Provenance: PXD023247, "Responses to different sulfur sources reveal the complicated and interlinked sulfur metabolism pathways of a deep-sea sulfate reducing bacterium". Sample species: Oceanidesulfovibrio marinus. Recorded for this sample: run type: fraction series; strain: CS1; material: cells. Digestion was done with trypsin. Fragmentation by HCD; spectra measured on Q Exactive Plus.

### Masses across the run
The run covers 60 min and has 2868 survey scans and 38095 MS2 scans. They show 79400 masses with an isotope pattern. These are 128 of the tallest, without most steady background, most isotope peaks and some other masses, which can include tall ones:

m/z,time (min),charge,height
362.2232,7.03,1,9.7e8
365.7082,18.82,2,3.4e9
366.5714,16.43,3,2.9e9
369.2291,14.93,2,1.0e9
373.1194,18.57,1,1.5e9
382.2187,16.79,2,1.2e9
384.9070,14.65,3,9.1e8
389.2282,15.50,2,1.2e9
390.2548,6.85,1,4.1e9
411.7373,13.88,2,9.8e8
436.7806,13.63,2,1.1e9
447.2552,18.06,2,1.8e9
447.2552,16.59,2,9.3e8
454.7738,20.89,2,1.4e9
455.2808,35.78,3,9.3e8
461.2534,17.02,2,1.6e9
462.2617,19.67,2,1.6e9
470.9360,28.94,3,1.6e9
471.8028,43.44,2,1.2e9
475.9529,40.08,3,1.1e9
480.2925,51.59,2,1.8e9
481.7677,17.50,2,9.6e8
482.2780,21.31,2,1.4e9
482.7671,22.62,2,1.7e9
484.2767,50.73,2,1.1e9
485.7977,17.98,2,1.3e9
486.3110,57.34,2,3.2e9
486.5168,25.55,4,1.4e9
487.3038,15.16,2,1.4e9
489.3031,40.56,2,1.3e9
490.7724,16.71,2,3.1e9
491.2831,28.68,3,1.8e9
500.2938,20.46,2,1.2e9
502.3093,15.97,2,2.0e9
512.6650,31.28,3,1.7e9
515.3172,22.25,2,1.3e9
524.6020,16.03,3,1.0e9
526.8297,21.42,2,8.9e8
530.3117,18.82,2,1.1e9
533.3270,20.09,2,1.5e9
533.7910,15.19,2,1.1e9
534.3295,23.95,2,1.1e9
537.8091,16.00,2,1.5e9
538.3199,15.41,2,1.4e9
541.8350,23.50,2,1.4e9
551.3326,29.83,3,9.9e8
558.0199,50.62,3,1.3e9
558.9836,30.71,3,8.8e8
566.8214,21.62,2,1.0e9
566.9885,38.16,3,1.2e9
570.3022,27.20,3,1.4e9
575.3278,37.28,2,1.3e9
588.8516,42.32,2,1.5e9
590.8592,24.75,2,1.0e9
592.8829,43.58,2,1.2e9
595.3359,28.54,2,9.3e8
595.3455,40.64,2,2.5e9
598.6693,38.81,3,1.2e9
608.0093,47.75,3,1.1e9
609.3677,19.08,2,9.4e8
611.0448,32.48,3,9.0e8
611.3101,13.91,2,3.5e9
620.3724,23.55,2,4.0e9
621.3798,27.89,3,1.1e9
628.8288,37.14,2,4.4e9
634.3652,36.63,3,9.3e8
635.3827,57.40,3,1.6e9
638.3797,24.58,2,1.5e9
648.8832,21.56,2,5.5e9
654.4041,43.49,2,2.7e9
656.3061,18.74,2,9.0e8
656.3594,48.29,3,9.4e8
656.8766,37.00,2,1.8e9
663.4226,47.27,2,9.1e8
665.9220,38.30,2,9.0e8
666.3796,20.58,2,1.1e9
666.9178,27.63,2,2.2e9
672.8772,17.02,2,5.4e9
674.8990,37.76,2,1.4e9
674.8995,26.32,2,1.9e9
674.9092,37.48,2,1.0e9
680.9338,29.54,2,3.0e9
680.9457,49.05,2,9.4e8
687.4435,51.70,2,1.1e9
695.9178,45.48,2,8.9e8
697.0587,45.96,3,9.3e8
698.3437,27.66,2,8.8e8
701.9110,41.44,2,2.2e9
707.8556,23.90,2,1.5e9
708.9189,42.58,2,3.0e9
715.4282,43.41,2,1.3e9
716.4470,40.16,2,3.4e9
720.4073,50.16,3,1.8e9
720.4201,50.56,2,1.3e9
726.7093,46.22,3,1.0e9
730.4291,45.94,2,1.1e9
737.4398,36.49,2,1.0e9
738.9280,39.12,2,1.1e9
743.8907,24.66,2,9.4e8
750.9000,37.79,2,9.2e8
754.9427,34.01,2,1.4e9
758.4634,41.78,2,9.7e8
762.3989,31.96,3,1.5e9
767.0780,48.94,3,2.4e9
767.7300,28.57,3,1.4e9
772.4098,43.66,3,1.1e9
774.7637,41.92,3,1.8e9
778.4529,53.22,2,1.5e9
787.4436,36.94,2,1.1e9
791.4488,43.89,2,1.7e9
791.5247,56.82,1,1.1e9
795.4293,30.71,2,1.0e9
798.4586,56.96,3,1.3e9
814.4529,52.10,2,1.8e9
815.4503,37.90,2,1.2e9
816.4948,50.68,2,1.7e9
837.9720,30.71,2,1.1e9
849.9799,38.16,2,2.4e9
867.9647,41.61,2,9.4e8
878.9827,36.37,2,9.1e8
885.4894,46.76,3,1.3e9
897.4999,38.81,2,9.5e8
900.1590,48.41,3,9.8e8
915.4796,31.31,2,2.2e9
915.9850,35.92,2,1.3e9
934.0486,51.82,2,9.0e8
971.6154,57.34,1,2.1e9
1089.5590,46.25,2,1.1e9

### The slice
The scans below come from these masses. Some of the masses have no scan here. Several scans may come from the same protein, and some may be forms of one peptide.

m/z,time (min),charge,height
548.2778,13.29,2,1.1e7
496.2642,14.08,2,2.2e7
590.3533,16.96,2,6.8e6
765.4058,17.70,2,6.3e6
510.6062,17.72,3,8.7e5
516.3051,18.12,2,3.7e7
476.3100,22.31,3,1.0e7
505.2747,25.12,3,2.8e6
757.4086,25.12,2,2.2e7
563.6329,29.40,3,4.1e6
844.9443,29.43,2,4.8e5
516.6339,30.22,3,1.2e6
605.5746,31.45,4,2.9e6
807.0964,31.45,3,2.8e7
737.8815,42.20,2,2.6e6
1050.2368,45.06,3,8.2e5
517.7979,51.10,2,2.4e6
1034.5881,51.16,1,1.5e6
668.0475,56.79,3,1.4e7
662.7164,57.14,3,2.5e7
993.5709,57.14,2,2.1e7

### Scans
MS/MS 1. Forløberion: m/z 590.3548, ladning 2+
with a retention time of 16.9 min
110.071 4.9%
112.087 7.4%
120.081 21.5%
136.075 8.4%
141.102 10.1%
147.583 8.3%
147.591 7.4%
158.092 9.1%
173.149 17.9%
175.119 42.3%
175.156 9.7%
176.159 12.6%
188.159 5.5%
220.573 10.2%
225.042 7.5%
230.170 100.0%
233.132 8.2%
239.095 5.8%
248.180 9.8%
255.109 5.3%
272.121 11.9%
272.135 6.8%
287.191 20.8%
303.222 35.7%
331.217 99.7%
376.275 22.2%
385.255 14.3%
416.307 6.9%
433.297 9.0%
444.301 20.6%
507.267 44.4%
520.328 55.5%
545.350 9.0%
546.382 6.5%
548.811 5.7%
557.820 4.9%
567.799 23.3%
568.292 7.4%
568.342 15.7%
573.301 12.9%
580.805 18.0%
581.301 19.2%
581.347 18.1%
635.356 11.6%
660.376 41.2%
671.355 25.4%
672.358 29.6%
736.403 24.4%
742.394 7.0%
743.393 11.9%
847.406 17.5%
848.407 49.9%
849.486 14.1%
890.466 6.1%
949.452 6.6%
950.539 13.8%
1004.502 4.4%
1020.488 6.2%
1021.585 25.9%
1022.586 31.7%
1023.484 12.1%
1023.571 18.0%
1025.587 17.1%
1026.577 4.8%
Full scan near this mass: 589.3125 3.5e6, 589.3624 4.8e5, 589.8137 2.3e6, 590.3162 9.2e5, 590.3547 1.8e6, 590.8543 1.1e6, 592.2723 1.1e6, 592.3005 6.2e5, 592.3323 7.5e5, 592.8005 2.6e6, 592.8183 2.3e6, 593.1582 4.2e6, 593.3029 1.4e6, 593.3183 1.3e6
Interpreted peaks:
intact tag	230.170
a1	303.222
b1	331.217
y1	376.275
a2	416.307
y2	433.297
b2	444.301
y3	520.328
b3	545.350
prec-H2O++	581.347
y4	635.356
b4	660.376
y5	736.403
y6	849.486
Match: [TMT6plex]-TITDSGK[TMT6plex] [confident, 99%]
From: Glutamate decarboxylase (E8L03_10135, A0ABX6NG61)
Probable second peptide in the scan: [TMT6plex]-TPAGDAFNR [z=2] - y1 175.119, y4 507.267, b5 671.355, b6 742.394, y8 847.406

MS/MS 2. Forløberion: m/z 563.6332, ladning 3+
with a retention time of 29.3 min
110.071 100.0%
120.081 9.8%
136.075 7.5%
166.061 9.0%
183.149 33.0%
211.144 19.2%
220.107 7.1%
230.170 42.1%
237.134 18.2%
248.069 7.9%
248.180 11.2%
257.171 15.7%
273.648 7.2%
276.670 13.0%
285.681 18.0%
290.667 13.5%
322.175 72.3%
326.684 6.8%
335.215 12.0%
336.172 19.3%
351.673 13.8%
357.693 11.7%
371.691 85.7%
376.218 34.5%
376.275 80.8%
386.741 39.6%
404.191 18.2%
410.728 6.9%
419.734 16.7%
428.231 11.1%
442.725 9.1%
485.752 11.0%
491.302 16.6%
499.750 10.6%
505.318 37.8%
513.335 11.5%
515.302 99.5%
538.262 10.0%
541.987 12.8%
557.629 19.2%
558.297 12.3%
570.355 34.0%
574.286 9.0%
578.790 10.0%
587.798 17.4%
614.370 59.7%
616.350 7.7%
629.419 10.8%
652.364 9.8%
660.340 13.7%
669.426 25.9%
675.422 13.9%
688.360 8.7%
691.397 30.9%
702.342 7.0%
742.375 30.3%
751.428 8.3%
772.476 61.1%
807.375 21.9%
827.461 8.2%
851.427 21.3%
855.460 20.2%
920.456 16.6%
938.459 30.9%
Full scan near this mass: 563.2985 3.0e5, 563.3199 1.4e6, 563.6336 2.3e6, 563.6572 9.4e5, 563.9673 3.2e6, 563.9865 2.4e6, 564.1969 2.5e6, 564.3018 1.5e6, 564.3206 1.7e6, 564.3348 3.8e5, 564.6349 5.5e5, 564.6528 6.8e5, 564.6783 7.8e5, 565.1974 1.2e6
Interpreted peaks:
imm H	110.071
intact tag	230.170
int. VH	237.134
int. SC[Carbamidomethyl]	248.069
b5++	376.218
y1	376.275
b6-H2O++	410.728
b6++	419.734
b7++	499.750
y2	505.318
b3	515.302
y6++	538.262
prec-H2O+++	557.629
y7-H2O++	578.790
y7++	587.798
b4	614.370
y3	691.397
b5	751.428
y4	851.427
y5-H2O	920.456
y5	938.459
Match: [TMT6plex]-GLDVHSC[Carbamidomethyl]WEK[TMT6plex] [confident, 99%]
From: Glutamate decarboxylase (E8L03_10135, A0ABX6NG61)

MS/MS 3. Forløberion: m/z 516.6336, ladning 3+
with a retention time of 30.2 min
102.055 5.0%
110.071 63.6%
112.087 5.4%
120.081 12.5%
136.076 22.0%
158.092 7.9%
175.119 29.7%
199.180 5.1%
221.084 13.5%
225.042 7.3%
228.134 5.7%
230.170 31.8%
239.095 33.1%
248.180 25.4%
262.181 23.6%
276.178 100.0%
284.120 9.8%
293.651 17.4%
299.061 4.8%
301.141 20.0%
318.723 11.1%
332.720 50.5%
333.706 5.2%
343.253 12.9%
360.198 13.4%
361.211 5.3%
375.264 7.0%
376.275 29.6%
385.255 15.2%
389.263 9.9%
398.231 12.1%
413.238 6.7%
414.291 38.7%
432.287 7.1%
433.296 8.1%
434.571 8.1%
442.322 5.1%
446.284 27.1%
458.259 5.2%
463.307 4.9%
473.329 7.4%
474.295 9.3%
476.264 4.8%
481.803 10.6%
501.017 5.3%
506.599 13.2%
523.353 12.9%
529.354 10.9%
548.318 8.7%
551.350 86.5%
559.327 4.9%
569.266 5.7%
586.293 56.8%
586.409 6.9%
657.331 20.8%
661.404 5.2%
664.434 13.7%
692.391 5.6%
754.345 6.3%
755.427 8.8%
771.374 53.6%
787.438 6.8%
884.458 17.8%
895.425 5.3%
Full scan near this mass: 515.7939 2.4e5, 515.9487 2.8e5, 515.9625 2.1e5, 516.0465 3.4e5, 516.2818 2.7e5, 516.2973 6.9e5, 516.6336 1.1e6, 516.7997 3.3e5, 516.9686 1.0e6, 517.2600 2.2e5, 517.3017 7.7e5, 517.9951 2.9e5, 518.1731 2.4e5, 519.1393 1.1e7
Interpreted peaks:
imm E	102.055
imm H	110.071
imm R-NH3	112.087
y1-NH3	158.092
y1	175.119
int. LN	228.134
intact tag	230.170
b3++	276.178
y5++	293.651
b4++	332.720
b1	343.253
y3	360.198
b5++	389.263
b2	414.291
b6++	446.284
b7++	481.803
a3	523.353
b3	551.350
y5-NH3	569.266
y5	586.293
y6	657.331
b4	664.434
y7-NH3	754.345
y7	771.374
y8	884.458
Match: [TMT6plex]-LAHLLNAPEQGR [confident, 99%]
From: Glutamate decarboxylase (E8L03_10135, A0ABX6NG61)

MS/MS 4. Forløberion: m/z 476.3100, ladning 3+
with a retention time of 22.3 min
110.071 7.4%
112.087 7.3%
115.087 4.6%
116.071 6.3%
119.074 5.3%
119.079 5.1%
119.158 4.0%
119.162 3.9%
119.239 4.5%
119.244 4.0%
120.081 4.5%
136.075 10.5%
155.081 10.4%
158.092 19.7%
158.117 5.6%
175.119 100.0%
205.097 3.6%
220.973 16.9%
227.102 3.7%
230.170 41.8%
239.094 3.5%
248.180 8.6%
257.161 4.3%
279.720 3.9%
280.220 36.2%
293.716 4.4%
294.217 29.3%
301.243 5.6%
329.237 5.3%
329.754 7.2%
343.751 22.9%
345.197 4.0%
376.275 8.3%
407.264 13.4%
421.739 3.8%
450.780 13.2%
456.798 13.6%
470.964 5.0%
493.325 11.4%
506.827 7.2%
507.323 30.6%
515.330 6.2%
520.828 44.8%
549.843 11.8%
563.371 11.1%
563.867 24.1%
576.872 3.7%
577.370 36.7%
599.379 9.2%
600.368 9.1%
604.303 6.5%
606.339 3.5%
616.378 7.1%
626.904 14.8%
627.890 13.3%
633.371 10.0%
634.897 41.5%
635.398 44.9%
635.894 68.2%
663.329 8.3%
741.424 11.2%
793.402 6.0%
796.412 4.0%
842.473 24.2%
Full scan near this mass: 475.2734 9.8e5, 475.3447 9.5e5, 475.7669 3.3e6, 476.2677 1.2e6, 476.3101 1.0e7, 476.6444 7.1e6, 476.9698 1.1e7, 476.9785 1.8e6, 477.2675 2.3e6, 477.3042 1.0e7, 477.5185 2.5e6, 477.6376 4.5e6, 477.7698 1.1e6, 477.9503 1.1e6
Interpreted peaks:
imm R-NH3	112.087
y1-NH3	158.092
y1	175.119
intact tag	230.170
y2-NH3	257.161
a1	301.243
b1	329.237
b2++	343.751
b4++	456.798
y4	515.330
b5++	520.828
y7++	549.843
b6++	577.370
b7++	626.904
y6	741.424
Match: [TMT6plex]-VK[TMT6plex]PEQIVR [confident, 99%]
From: DNA-directed RNA polymerase subunit alpha (rpoA, A0A6P1ZEJ3)

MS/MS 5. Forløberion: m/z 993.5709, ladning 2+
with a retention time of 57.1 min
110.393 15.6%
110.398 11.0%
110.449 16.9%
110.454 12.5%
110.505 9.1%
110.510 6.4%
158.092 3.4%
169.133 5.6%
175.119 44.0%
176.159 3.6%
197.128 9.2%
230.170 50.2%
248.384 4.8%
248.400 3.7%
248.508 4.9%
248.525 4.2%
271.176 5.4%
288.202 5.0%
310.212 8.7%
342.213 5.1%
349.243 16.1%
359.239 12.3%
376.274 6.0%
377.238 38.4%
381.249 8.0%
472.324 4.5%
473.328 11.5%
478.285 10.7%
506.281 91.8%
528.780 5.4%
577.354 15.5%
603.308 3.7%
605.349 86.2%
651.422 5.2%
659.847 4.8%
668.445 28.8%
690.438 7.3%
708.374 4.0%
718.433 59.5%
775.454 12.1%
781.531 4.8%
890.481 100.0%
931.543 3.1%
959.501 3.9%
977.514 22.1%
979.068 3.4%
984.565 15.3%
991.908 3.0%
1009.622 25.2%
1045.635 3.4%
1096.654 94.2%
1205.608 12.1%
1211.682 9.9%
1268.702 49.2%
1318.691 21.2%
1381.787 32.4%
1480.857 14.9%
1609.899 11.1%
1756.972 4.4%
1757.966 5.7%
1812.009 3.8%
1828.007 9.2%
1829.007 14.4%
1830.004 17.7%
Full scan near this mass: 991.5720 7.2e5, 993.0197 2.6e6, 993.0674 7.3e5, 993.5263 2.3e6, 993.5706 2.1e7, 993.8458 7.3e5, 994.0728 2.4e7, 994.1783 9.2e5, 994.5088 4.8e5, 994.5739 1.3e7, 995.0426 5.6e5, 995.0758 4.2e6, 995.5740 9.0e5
Interpreted peaks:
y1-NH3	158.092
int. PV-CO	169.133
y1	175.119
int. PV	197.128
intact tag	230.170
y2-NH3	271.176
y2	288.202
int. LPV	310.212
y3-NH3	342.213
a1	349.243
y3	359.239
b1	377.238
int. PVIA	381.249
y4	472.324
a2	478.285
b2	506.281
a3	577.354
b3	605.349
y6-NH3	651.422
y6	668.445
a4	690.438
b4	718.433
b5	775.454
y7	781.531
b6	890.481
b7-H2O	959.501
b7	977.514
prec-H2O++	984.565
y9	1009.622
y10	1096.654
b9	1205.608
y11	1211.682
y12	1268.702
b10	1318.691
y13	1381.787
y14	1480.857
y15	1609.899
b15	1812.009
Match: [TMT6plex]-FEVIGDSPMLPVIALR [confident, 99%]
From: Glutamate decarboxylase (E8L03_10135, A0ABX6NG61)

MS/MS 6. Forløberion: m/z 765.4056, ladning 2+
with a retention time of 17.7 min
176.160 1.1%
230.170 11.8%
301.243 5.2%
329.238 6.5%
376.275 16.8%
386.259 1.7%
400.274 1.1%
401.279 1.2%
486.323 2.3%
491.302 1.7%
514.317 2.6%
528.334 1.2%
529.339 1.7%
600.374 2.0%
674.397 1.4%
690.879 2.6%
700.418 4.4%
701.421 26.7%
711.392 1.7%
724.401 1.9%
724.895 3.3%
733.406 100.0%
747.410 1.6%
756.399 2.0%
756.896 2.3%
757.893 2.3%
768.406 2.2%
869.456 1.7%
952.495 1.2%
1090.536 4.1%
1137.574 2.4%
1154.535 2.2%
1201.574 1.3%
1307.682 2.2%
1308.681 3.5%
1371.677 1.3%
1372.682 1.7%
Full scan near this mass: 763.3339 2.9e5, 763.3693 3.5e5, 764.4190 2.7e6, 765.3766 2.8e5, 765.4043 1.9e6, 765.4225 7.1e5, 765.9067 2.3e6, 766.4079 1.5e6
Interpreted peaks:
intact tag	230.170
a1	301.243
b1	329.238
y1	376.275
b2	386.259
a3	486.323
y2	491.302
b3	514.317
prec-CH4SO++	733.406
prec-H2O++	756.399
prec-NH3++	756.896
y4	768.406
y5	869.456
y6-CH4SO	952.495
b8-CH4SO	1090.536
y8-CH4SO	1137.574
b8	1154.535
y8	1201.574
Match: [TMT6plex]-VGQM[Oxidation]TNYDK[TMT6plex] [confident, 99%]
From: DNA-directed RNA polymerase subunit alpha (rpoA, A0A6P1ZEJ3)

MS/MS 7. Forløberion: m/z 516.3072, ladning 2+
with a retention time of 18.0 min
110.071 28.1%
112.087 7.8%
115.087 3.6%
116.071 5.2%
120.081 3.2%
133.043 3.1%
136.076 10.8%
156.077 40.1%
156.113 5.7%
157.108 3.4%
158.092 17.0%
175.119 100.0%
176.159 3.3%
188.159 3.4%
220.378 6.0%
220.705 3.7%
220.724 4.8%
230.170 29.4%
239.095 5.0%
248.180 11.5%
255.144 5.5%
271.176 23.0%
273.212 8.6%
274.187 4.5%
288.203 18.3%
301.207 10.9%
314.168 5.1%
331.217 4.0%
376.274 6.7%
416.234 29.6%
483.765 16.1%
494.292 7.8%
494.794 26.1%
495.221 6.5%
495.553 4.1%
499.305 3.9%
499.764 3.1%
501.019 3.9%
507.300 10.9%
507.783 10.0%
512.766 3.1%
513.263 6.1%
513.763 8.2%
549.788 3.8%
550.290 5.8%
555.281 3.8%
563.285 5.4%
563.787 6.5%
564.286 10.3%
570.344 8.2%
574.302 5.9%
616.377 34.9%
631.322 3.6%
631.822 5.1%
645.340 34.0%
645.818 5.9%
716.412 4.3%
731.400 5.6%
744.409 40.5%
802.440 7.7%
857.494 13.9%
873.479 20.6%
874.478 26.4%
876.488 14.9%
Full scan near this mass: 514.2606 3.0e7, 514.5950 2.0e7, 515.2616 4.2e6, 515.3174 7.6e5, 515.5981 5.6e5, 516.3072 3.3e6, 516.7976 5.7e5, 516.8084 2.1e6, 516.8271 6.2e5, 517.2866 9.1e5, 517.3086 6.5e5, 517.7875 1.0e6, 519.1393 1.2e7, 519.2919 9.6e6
Interpreted peaks:
imm R-NH3	112.087
y1-H2O	157.108
y1-NH3	158.092
y1	175.119
intact tag	230.170
y2-NH3	271.176
a1	273.212
y2	288.203
b1	301.207
b2	416.234
prec-H2O++	507.300
b4	574.302
y6	616.377
b5	645.340
a6	716.412
y7	731.400
b6	744.409
b7	857.494
Match: [TMT6plex]-ADGTAVLR [confident, 99%]
From: Glutamate decarboxylase (E8L03_10135, A0ABX6NG61)

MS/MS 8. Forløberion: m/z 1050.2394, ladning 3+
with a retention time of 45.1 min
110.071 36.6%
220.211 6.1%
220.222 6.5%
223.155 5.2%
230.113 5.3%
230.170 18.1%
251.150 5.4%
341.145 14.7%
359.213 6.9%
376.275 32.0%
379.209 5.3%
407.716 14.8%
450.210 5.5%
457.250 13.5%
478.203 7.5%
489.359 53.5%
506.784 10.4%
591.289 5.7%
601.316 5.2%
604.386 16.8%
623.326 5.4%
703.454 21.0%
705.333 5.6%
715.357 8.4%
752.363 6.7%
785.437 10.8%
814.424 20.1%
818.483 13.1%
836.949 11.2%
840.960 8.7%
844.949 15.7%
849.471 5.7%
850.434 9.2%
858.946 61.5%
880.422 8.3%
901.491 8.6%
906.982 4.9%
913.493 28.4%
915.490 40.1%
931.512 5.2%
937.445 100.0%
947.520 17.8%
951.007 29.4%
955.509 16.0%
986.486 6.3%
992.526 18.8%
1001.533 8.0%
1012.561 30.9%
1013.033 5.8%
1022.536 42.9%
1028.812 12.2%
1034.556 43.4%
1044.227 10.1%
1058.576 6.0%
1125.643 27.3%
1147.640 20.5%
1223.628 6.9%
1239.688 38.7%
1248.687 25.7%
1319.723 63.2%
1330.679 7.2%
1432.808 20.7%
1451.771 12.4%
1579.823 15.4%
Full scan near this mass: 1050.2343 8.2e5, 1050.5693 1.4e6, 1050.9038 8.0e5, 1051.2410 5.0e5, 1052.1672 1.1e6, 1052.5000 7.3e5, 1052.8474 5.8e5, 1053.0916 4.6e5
Interpreted peaks:
imm H	110.071
int. HI-CO	223.155
intact tag	230.170
int. HI	251.150
int. PDQ	341.145
b1	359.213
y1	376.275
int. QHI	379.209
int. PDQH	478.203
y2	489.359
int. PDQHI	591.289
b3	601.316
y3	604.386
y4	703.454
b4	715.357
y12++	785.437
b5	814.424
y5	818.483
y13-NH3++	840.960
y13++	849.471
b13-NH3++	850.434
b13++	858.946
y14++	906.982
b6	913.493
b14++	915.490
y6	947.520
b15++	951.007
y15++	955.509
b16-H2O++	992.526
b16++	1001.533
b7	1012.561
y7	1034.556
prec-H2O+++	1044.227
b8	1125.643
y8	1147.640
b20++	1223.628
b9	1239.688
y9	1248.687
y10	1319.723
b22++	1330.679
y11	1432.808
b11	1451.771
b12	1579.823
Match: [TMT6plex]-ENQNVVVLNPDQHIATLSEDVDLK[TMT6plex] [confident, 99%]
From: DNA-directed RNA polymerase subunit alpha (rpoA, A0A6P1ZEJ3)

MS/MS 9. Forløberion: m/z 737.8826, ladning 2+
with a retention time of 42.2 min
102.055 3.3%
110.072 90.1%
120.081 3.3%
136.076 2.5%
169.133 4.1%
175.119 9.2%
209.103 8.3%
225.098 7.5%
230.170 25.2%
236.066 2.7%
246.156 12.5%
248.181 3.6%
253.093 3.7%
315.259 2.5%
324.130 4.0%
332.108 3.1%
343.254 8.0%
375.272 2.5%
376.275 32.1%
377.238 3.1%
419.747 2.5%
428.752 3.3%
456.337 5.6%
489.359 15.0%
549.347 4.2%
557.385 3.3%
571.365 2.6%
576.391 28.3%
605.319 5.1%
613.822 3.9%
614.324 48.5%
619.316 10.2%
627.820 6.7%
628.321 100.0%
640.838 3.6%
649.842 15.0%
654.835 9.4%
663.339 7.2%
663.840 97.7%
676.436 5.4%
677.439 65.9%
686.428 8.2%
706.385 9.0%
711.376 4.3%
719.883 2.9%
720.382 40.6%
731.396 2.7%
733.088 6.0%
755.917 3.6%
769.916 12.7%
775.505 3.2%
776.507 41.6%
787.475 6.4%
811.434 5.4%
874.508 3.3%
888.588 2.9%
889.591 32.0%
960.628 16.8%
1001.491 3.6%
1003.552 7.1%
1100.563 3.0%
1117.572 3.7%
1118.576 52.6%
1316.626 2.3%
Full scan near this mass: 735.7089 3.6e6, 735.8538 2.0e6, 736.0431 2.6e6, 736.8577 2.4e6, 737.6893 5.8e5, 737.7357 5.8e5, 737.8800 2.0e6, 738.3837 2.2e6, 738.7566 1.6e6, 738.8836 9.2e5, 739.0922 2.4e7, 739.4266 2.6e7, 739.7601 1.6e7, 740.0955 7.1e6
Interpreted peaks:
imm E	102.055
imm F	120.081
imm Y	136.076
y1	175.119
intact tag	230.170
y2	246.156
b1	377.238
b6	1001.491
b7	1100.563
Match: [TMT6plex]-FANYFEVEAR [fairly confident, 90%]
From: Glutamate decarboxylase (E8L03_10135, A0ABX6NG61)

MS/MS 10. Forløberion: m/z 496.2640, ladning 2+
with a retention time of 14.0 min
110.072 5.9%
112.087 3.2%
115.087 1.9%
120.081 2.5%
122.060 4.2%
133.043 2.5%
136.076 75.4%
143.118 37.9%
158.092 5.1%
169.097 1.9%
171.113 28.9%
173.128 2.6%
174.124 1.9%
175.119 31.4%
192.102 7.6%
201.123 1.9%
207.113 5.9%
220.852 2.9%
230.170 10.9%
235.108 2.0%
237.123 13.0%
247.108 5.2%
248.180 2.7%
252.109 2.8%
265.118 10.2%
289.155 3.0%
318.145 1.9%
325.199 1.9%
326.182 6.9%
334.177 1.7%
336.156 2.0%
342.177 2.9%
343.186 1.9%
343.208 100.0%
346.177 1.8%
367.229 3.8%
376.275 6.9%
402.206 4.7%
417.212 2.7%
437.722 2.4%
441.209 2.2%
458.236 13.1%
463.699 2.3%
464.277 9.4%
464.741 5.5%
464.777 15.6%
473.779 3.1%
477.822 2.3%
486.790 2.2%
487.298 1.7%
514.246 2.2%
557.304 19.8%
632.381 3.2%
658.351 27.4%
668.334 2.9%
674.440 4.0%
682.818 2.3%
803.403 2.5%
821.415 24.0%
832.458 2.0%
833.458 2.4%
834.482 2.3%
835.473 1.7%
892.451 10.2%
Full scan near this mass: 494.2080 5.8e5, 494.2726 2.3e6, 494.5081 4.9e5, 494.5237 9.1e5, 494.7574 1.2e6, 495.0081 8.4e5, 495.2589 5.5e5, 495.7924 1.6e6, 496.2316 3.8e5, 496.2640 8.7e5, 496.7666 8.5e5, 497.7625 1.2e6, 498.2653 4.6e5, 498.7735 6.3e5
Interpreted peaks:
imm R-NH3	112.087
imm Y	136.076
a2	143.118
y1-NH3	158.092
int. PA	169.097
b2	171.113
int. TV-CO	173.128
y1	175.119
int. TV	201.123
int. AY-CO	207.113
int. AY	235.108
int. YT-CO	237.123
int. YT-H2O	247.108
int. YT	265.118
int. AYT-H2O	318.145
y3-H2O	325.199
y3-NH3	326.182
b3	334.177
int. AYT	336.156
y3	343.208
y7-H2O++	402.206
b4-H2O	417.212
y8-H2O++	437.722
y4-NH3	441.209
y4	458.236
y5	557.304
y6	658.351
y7-H2O	803.403
y7	821.415
y8	892.451
Match: VAYTVDPAR [confident, 99%]
From: DNA-directed RNA polymerase subunit alpha (rpoA, A0A6P1ZEJ3)

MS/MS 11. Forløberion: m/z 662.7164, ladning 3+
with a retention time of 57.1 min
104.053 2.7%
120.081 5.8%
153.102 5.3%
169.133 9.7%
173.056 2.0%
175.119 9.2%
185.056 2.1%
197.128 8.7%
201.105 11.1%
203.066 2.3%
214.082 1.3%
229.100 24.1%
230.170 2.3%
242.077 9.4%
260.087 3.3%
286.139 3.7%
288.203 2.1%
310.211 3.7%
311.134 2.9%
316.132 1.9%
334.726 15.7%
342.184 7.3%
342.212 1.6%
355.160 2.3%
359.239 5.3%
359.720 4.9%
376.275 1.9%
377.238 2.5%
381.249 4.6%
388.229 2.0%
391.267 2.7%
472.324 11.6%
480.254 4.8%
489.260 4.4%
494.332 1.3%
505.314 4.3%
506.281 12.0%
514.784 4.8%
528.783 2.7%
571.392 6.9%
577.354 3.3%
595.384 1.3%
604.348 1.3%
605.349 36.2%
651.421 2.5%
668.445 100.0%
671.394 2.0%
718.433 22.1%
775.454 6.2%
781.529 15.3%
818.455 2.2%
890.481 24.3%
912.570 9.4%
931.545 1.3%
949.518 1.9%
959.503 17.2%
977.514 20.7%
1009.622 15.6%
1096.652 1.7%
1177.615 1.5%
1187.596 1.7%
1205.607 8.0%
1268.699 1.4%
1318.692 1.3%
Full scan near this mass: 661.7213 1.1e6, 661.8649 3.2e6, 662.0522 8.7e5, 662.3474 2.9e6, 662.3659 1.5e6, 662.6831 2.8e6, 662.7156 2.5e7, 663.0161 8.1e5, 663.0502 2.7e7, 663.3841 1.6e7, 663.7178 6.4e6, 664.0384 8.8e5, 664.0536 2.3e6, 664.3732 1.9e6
The same neutral mass as scan 5, in a different charge state and at about the same time. Recurring here: scan 5's y2, y3, y4, y6, y7, y9, y10 and y12.
Interpreted peaks:
imm M	104.053
imm F	120.081
int. PV-CO	169.133
int. GD	173.056
y1	175.119
int. DS-H2O	185.056
int. PV	197.128
int. PM-CO	201.105
int. DS	203.066
int. PM	229.100
intact tag	230.170
int. GDS-H2O	242.077
int. GDS	260.087
int. IGD	286.139
y2	288.203
int. LPV	310.211
int. SPM	316.132
y6++	334.726
int. PML	342.184
y3-NH3	342.212
y3	359.239
b1	377.238
int. PVIA	381.249
y7++	391.267
y4	472.324
int. PVIAL	494.332
y9++	505.314
b2	506.281
y5	571.392
a3	577.354
b3	605.349
y6-NH3	651.421
y6	668.445
b4	718.433
b5	775.454
y7	781.529
b6	890.481
y8	912.570
a7	949.518
b7-H2O	959.503
b7	977.514
y9	1009.622
y10	1096.652
a9	1177.615
b9-H2O	1187.596
b9	1205.607
y12	1268.699
b10	1318.692
Match: [TMT6plex]-FEVIGDSPMLPVIALR [confident, 99%]
From: Glutamate decarboxylase (E8L03_10135, A0ABX6NG61)

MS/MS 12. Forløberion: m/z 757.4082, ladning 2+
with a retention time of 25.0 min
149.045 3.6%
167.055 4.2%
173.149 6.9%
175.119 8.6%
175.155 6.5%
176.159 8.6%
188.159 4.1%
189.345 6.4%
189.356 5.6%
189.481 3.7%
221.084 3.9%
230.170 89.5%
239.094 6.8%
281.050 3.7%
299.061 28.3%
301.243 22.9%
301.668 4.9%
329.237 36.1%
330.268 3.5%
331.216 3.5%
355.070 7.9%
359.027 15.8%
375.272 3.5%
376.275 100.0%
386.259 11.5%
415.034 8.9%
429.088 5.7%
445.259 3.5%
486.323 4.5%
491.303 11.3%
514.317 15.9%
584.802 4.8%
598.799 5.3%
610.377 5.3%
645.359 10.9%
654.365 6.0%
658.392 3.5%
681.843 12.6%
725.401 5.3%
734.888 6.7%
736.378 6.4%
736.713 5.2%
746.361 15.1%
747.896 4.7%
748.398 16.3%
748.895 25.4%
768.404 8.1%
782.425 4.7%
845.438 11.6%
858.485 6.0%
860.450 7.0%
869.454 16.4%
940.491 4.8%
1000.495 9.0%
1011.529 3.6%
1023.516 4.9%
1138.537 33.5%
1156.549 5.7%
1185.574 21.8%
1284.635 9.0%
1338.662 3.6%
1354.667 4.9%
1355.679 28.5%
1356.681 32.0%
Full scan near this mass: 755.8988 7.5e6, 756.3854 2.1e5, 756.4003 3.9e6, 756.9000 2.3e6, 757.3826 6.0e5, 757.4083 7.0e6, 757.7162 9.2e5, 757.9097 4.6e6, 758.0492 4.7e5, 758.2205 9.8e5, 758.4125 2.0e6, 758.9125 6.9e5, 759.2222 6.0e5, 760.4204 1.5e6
Compared with scan 6, this peptide measures about 15.99 Da lighter. The peaks in common include that scan's b1, b2, b3, y1, y2, y4 and y5. Shifted by that mass: that scan's b8 to 1138.537, y8 to 1185.574.
Interpreted peaks:
intact tag	230.170
a1	301.243
b1	329.237
y1	376.275
b2	386.259
a3	486.323
y2	491.303
b3	514.317
b4	645.359
y3	654.365
prec-H2O++	748.398
prec-NH3++	748.895
y4	768.404
b6	860.450
y5	869.454
y6	1000.495
b7	1023.516
b8	1138.537
y8	1185.574
Match: [TMT6plex]-VGQMTNYDK[TMT6plex] [confident, 99%]
From: DNA-directed RNA polymerase subunit alpha (rpoA, A0A6P1ZEJ3)

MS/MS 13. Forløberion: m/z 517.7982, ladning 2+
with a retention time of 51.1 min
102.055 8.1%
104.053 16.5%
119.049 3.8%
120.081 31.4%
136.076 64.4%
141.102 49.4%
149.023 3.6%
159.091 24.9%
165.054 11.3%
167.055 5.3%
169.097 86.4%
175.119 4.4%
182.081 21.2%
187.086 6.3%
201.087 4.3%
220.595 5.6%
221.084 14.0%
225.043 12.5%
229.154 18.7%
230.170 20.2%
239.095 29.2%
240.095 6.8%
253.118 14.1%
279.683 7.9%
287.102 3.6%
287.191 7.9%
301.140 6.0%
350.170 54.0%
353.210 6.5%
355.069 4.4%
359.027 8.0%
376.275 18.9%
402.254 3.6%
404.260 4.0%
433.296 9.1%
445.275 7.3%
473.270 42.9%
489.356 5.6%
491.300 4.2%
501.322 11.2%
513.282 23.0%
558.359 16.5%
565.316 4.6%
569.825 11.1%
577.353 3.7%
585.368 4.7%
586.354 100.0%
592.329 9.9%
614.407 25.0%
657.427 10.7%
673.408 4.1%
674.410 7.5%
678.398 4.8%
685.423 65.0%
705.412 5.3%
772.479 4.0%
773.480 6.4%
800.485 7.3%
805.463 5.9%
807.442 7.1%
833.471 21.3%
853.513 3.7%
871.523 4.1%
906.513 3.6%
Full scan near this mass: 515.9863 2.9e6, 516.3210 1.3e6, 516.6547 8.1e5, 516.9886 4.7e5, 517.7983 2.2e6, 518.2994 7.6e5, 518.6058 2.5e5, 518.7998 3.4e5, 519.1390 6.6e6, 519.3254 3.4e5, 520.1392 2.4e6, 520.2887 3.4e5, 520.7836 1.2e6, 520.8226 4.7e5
Interpreted peaks:
imm Y	136.076
int. PA-CO	141.102
imm W	159.091
int. PA	169.097
y1	182.081
intact tag	230.170
y2	253.118
b1	287.191
y3	350.170
a2	445.275
b2	473.270
a3	558.359
b3	586.354
a4	657.427
b4	685.423
b6	853.513
Match: [TMT6plex]-GWIVPAY [confident, 98%]
From: Glutamate decarboxylase (E8L03_10135, A0ABX6NG61)

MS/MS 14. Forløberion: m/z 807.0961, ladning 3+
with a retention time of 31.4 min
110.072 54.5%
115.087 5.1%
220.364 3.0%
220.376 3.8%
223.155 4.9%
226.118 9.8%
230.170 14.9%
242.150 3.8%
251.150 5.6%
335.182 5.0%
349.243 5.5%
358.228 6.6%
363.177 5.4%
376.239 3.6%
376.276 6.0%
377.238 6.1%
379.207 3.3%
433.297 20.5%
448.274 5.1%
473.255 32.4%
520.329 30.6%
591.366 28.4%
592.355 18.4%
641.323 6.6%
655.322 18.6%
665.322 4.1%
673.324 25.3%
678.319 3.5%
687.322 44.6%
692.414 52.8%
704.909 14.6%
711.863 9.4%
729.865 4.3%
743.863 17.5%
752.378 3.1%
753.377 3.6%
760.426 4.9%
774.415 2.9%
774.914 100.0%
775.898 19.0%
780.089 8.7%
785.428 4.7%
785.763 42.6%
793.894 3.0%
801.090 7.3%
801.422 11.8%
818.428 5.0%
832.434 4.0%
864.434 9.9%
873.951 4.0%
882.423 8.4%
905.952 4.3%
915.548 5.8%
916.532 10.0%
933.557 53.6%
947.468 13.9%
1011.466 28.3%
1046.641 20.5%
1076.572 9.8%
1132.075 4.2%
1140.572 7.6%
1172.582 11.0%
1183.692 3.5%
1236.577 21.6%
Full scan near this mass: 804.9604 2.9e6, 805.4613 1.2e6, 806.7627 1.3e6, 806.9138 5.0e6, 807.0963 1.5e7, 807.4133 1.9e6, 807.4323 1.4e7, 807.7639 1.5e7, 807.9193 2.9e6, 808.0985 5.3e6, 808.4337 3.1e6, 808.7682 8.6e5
Interpreted peaks:
imm H	110.072
int. HI-CO	223.155
int. PQ	226.118
intact tag	230.170
int. IQ	242.150
int. HI	251.150
a1	349.243
int. PQH	363.177
y1	376.276
b1	377.238
int. QHI	379.207
y2	433.297
b2	448.274
y3	520.329
y4	591.366
y9++	592.355
b10-H2O++	678.319
b10++	687.322
y5	692.414
y11++	704.909
b11++	743.863
b5	753.377
y12-H2O++	760.426
prec-CH4SO+++	785.763
prec-H2O+++	801.090
prec-NH3+++	801.422
b6-CH4SO	818.428
b13++	864.434
b6	882.423
b14-H2O++	905.952
y7-H2O	915.548
y7-NH3	916.532
y7	933.557
b7-CH4SO	947.468
b7	1011.466
y8	1046.641
b9-CH4SO	1172.582
y9	1183.692
b9	1236.577
Match: [TMT6plex]-FAM[Oxidation]ASEEPQHIQLTASGK[TMT6plex] [confident, 99%]
From: DNA-directed RNA polymerase subunit alpha (rpoA, A0A6P1ZEJ3)

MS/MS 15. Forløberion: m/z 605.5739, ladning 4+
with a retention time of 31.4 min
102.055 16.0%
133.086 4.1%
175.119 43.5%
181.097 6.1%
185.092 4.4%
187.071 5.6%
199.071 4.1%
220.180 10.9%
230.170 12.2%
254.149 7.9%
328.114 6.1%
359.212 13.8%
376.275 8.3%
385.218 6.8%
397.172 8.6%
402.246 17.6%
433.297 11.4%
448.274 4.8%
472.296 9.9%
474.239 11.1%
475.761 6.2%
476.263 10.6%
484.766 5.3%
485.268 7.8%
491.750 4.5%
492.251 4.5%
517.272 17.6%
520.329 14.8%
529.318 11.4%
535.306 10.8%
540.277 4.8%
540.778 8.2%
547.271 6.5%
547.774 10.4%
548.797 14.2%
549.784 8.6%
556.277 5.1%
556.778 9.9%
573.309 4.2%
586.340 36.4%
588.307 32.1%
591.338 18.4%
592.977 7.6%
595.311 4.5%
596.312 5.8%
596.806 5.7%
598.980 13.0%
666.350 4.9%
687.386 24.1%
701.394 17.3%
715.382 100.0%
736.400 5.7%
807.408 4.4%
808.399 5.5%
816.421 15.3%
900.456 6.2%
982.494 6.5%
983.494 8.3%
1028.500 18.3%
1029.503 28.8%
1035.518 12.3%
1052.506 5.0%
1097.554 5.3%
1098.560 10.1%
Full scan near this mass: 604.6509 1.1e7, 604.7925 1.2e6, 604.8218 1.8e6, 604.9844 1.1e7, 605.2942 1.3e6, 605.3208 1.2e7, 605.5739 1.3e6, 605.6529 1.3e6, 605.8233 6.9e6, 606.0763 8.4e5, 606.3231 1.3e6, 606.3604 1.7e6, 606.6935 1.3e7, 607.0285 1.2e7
Same neutral mass as scan 14, in a different charge state and at about the same time. The peaks in common include scan 14's b2, y1, y2 and y3.
Interpreted peaks:
imm E	102.055
intact tag	230.170
y1	376.275
y2	433.297
b2	448.274
y3	520.329
b3	595.311
b4	666.350
Match: [TMT6plex]-FAM[Oxidation]ASEEPQHIQLTASGK[TMT6plex] [fairly confident, 90%]
From: DNA-directed RNA polymerase subunit alpha (rpoA, A0A6P1ZEJ3)

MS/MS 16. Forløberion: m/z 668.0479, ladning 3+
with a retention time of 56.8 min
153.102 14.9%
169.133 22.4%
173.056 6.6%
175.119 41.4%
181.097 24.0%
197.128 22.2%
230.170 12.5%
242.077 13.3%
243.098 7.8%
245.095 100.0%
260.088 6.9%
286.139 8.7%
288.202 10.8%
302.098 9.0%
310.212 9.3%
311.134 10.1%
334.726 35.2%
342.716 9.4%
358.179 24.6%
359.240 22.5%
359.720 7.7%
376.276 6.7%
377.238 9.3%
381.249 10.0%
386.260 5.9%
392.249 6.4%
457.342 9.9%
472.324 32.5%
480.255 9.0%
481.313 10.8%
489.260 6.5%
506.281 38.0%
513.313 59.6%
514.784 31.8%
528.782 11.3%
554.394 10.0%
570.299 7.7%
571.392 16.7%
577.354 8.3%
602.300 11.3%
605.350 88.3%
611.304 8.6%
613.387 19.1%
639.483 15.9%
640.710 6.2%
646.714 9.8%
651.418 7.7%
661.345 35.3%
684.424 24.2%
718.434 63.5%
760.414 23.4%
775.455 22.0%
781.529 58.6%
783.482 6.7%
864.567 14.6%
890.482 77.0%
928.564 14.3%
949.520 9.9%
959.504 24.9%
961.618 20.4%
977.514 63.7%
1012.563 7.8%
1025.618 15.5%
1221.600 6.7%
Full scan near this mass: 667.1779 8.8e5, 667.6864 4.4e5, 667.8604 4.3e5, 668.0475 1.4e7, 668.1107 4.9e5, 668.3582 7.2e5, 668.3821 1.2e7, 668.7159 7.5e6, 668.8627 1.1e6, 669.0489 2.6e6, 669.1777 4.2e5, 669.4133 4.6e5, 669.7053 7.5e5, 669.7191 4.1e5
Against scan 11, this peptide measures about 15.99 Da heavier. Recurring here: scan 11's b7, y1, y2, y3, y4, y5, y6++ and y7. Shifted by that mass, divided by the ion's charge: that scan's b9 to 1221.600, y8 to 928.564, y9 to 1025.618, y9++ to 513.313.
Interpreted peaks:
int. PV-CO	169.133
int. GD	173.056
y1	175.119
int. PV	197.128
intact tag	230.170
int. GDS-H2O	242.077
int. PM[Oxidation]	245.095
int. GDS	260.088
int. IGD	286.139
y2	288.202
int. LPV	310.212
y6++	334.726
int. PM[Oxidation]L	358.179
y3	359.240
b1	377.238
int. PVIA	381.249
y4	472.324
y9-CH4SO++	481.313
b2	506.281
y9++	513.313
y5	571.392
a3	577.354
b3	605.350
prec-CH4SO+++	646.714
y6-NH3	651.418
b4	718.434
b5	775.455
y7	781.529
y8-CH4SO	864.567
b6	890.482
y8	928.564
a7	949.520
b7-H2O	959.504
y9-CH4SO	961.618
b7	977.514
y9	1025.618
b9	1221.600
Match: [TMT6plex]-FEVIGDSPM[Oxidation]LPVIALR [confident, 99%]
From: Glutamate decarboxylase (E8L03_10135, A0ABX6NG61)

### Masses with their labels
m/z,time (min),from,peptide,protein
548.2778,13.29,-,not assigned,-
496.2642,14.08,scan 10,VAYTVDPAR,rpoA
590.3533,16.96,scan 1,[TMT6plex]-TITDSGK[TMT6plex],Glutamate decarboxylase (A0ABX6NG61)
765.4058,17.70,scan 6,[TMT6plex]-VGQM[Oxidation]TNYDK[TMT6plex],rpoA
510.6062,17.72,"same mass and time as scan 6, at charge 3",[TMT6plex]-VGQM[Oxidation]TNYDK[TMT6plex],rpoA
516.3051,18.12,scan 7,[TMT6plex]-ADGTAVLR,Glutamate decarboxylase (A0ABX6NG61)
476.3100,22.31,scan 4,[TMT6plex]-VK[TMT6plex]PEQIVR,rpoA
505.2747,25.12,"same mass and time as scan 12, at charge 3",[TMT6plex]-VGQMTNYDK[TMT6plex],rpoA
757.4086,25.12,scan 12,[TMT6plex]-VGQMTNYDK[TMT6plex],rpoA
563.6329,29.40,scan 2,[TMT6plex]-GLDVHSC[Carbamidomethyl]WEK[TMT6plex],Glutamate decarboxylase (A0ABX6NG61)
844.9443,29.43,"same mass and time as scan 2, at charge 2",[TMT6plex]-GLDVHSC[Carbamidomethyl]WEK[TMT6plex],Glutamate decarboxylase (A0ABX6NG61)
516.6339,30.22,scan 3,[TMT6plex]-LAHLLNAPEQGR,Glutamate decarboxylase (A0ABX6NG61)
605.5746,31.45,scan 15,[TMT6plex]-FAM[Oxidation]ASEEPQHIQLTASGK[TMT6plex],rpoA
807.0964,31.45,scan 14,[TMT6plex]-FAM[Oxidation]ASEEPQHIQLTASGK[TMT6plex],rpoA
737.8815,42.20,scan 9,[TMT6plex]-FANYFEVEAR,Glutamate decarboxylase (A0ABX6NG61)
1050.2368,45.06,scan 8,[TMT6plex]-ENQNVVVLNPDQHIATLSEDVDLK[TMT6plex],rpoA
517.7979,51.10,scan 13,[TMT6plex]-GWIVPAY,Glutamate decarboxylase (A0ABX6NG61)
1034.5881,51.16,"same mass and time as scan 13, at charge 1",[TMT6plex]-GWIVPAY,Glutamate decarboxylase (A0ABX6NG61)
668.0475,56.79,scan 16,[TMT6plex]-FEVIGDSPM[Oxidation]LPVIALR,Glutamate decarboxylase (A0ABX6NG61)
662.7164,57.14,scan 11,[TMT6plex]-FEVIGDSPMLPVIALR,Glutamate decarboxylase (A0ABX6NG61)
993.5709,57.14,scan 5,[TMT6plex]-FEVIGDSPMLPVIALR,Glutamate decarboxylase (A0ABX6NG61)

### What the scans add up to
- Scans 1, 2, 3, 5, 7, 9, 11, 13 and 16: 7 peptides of Glutamate decarboxylase (E8L03_10135, A0ABX6NG61). These scans cover residues 154-165, 208-227, 405-427, 447-453 and 459-466 of its 511 residues.
- Scans 4, 6, 8, 10, 12, 14 and 15: 5 peptides of DNA-directed RNA polymerase subunit alpha (rpoA, A0A6P1ZEJ3). These scans cover residues 19-26, 101-118, 128-151 and 190-207 of its 347 residues.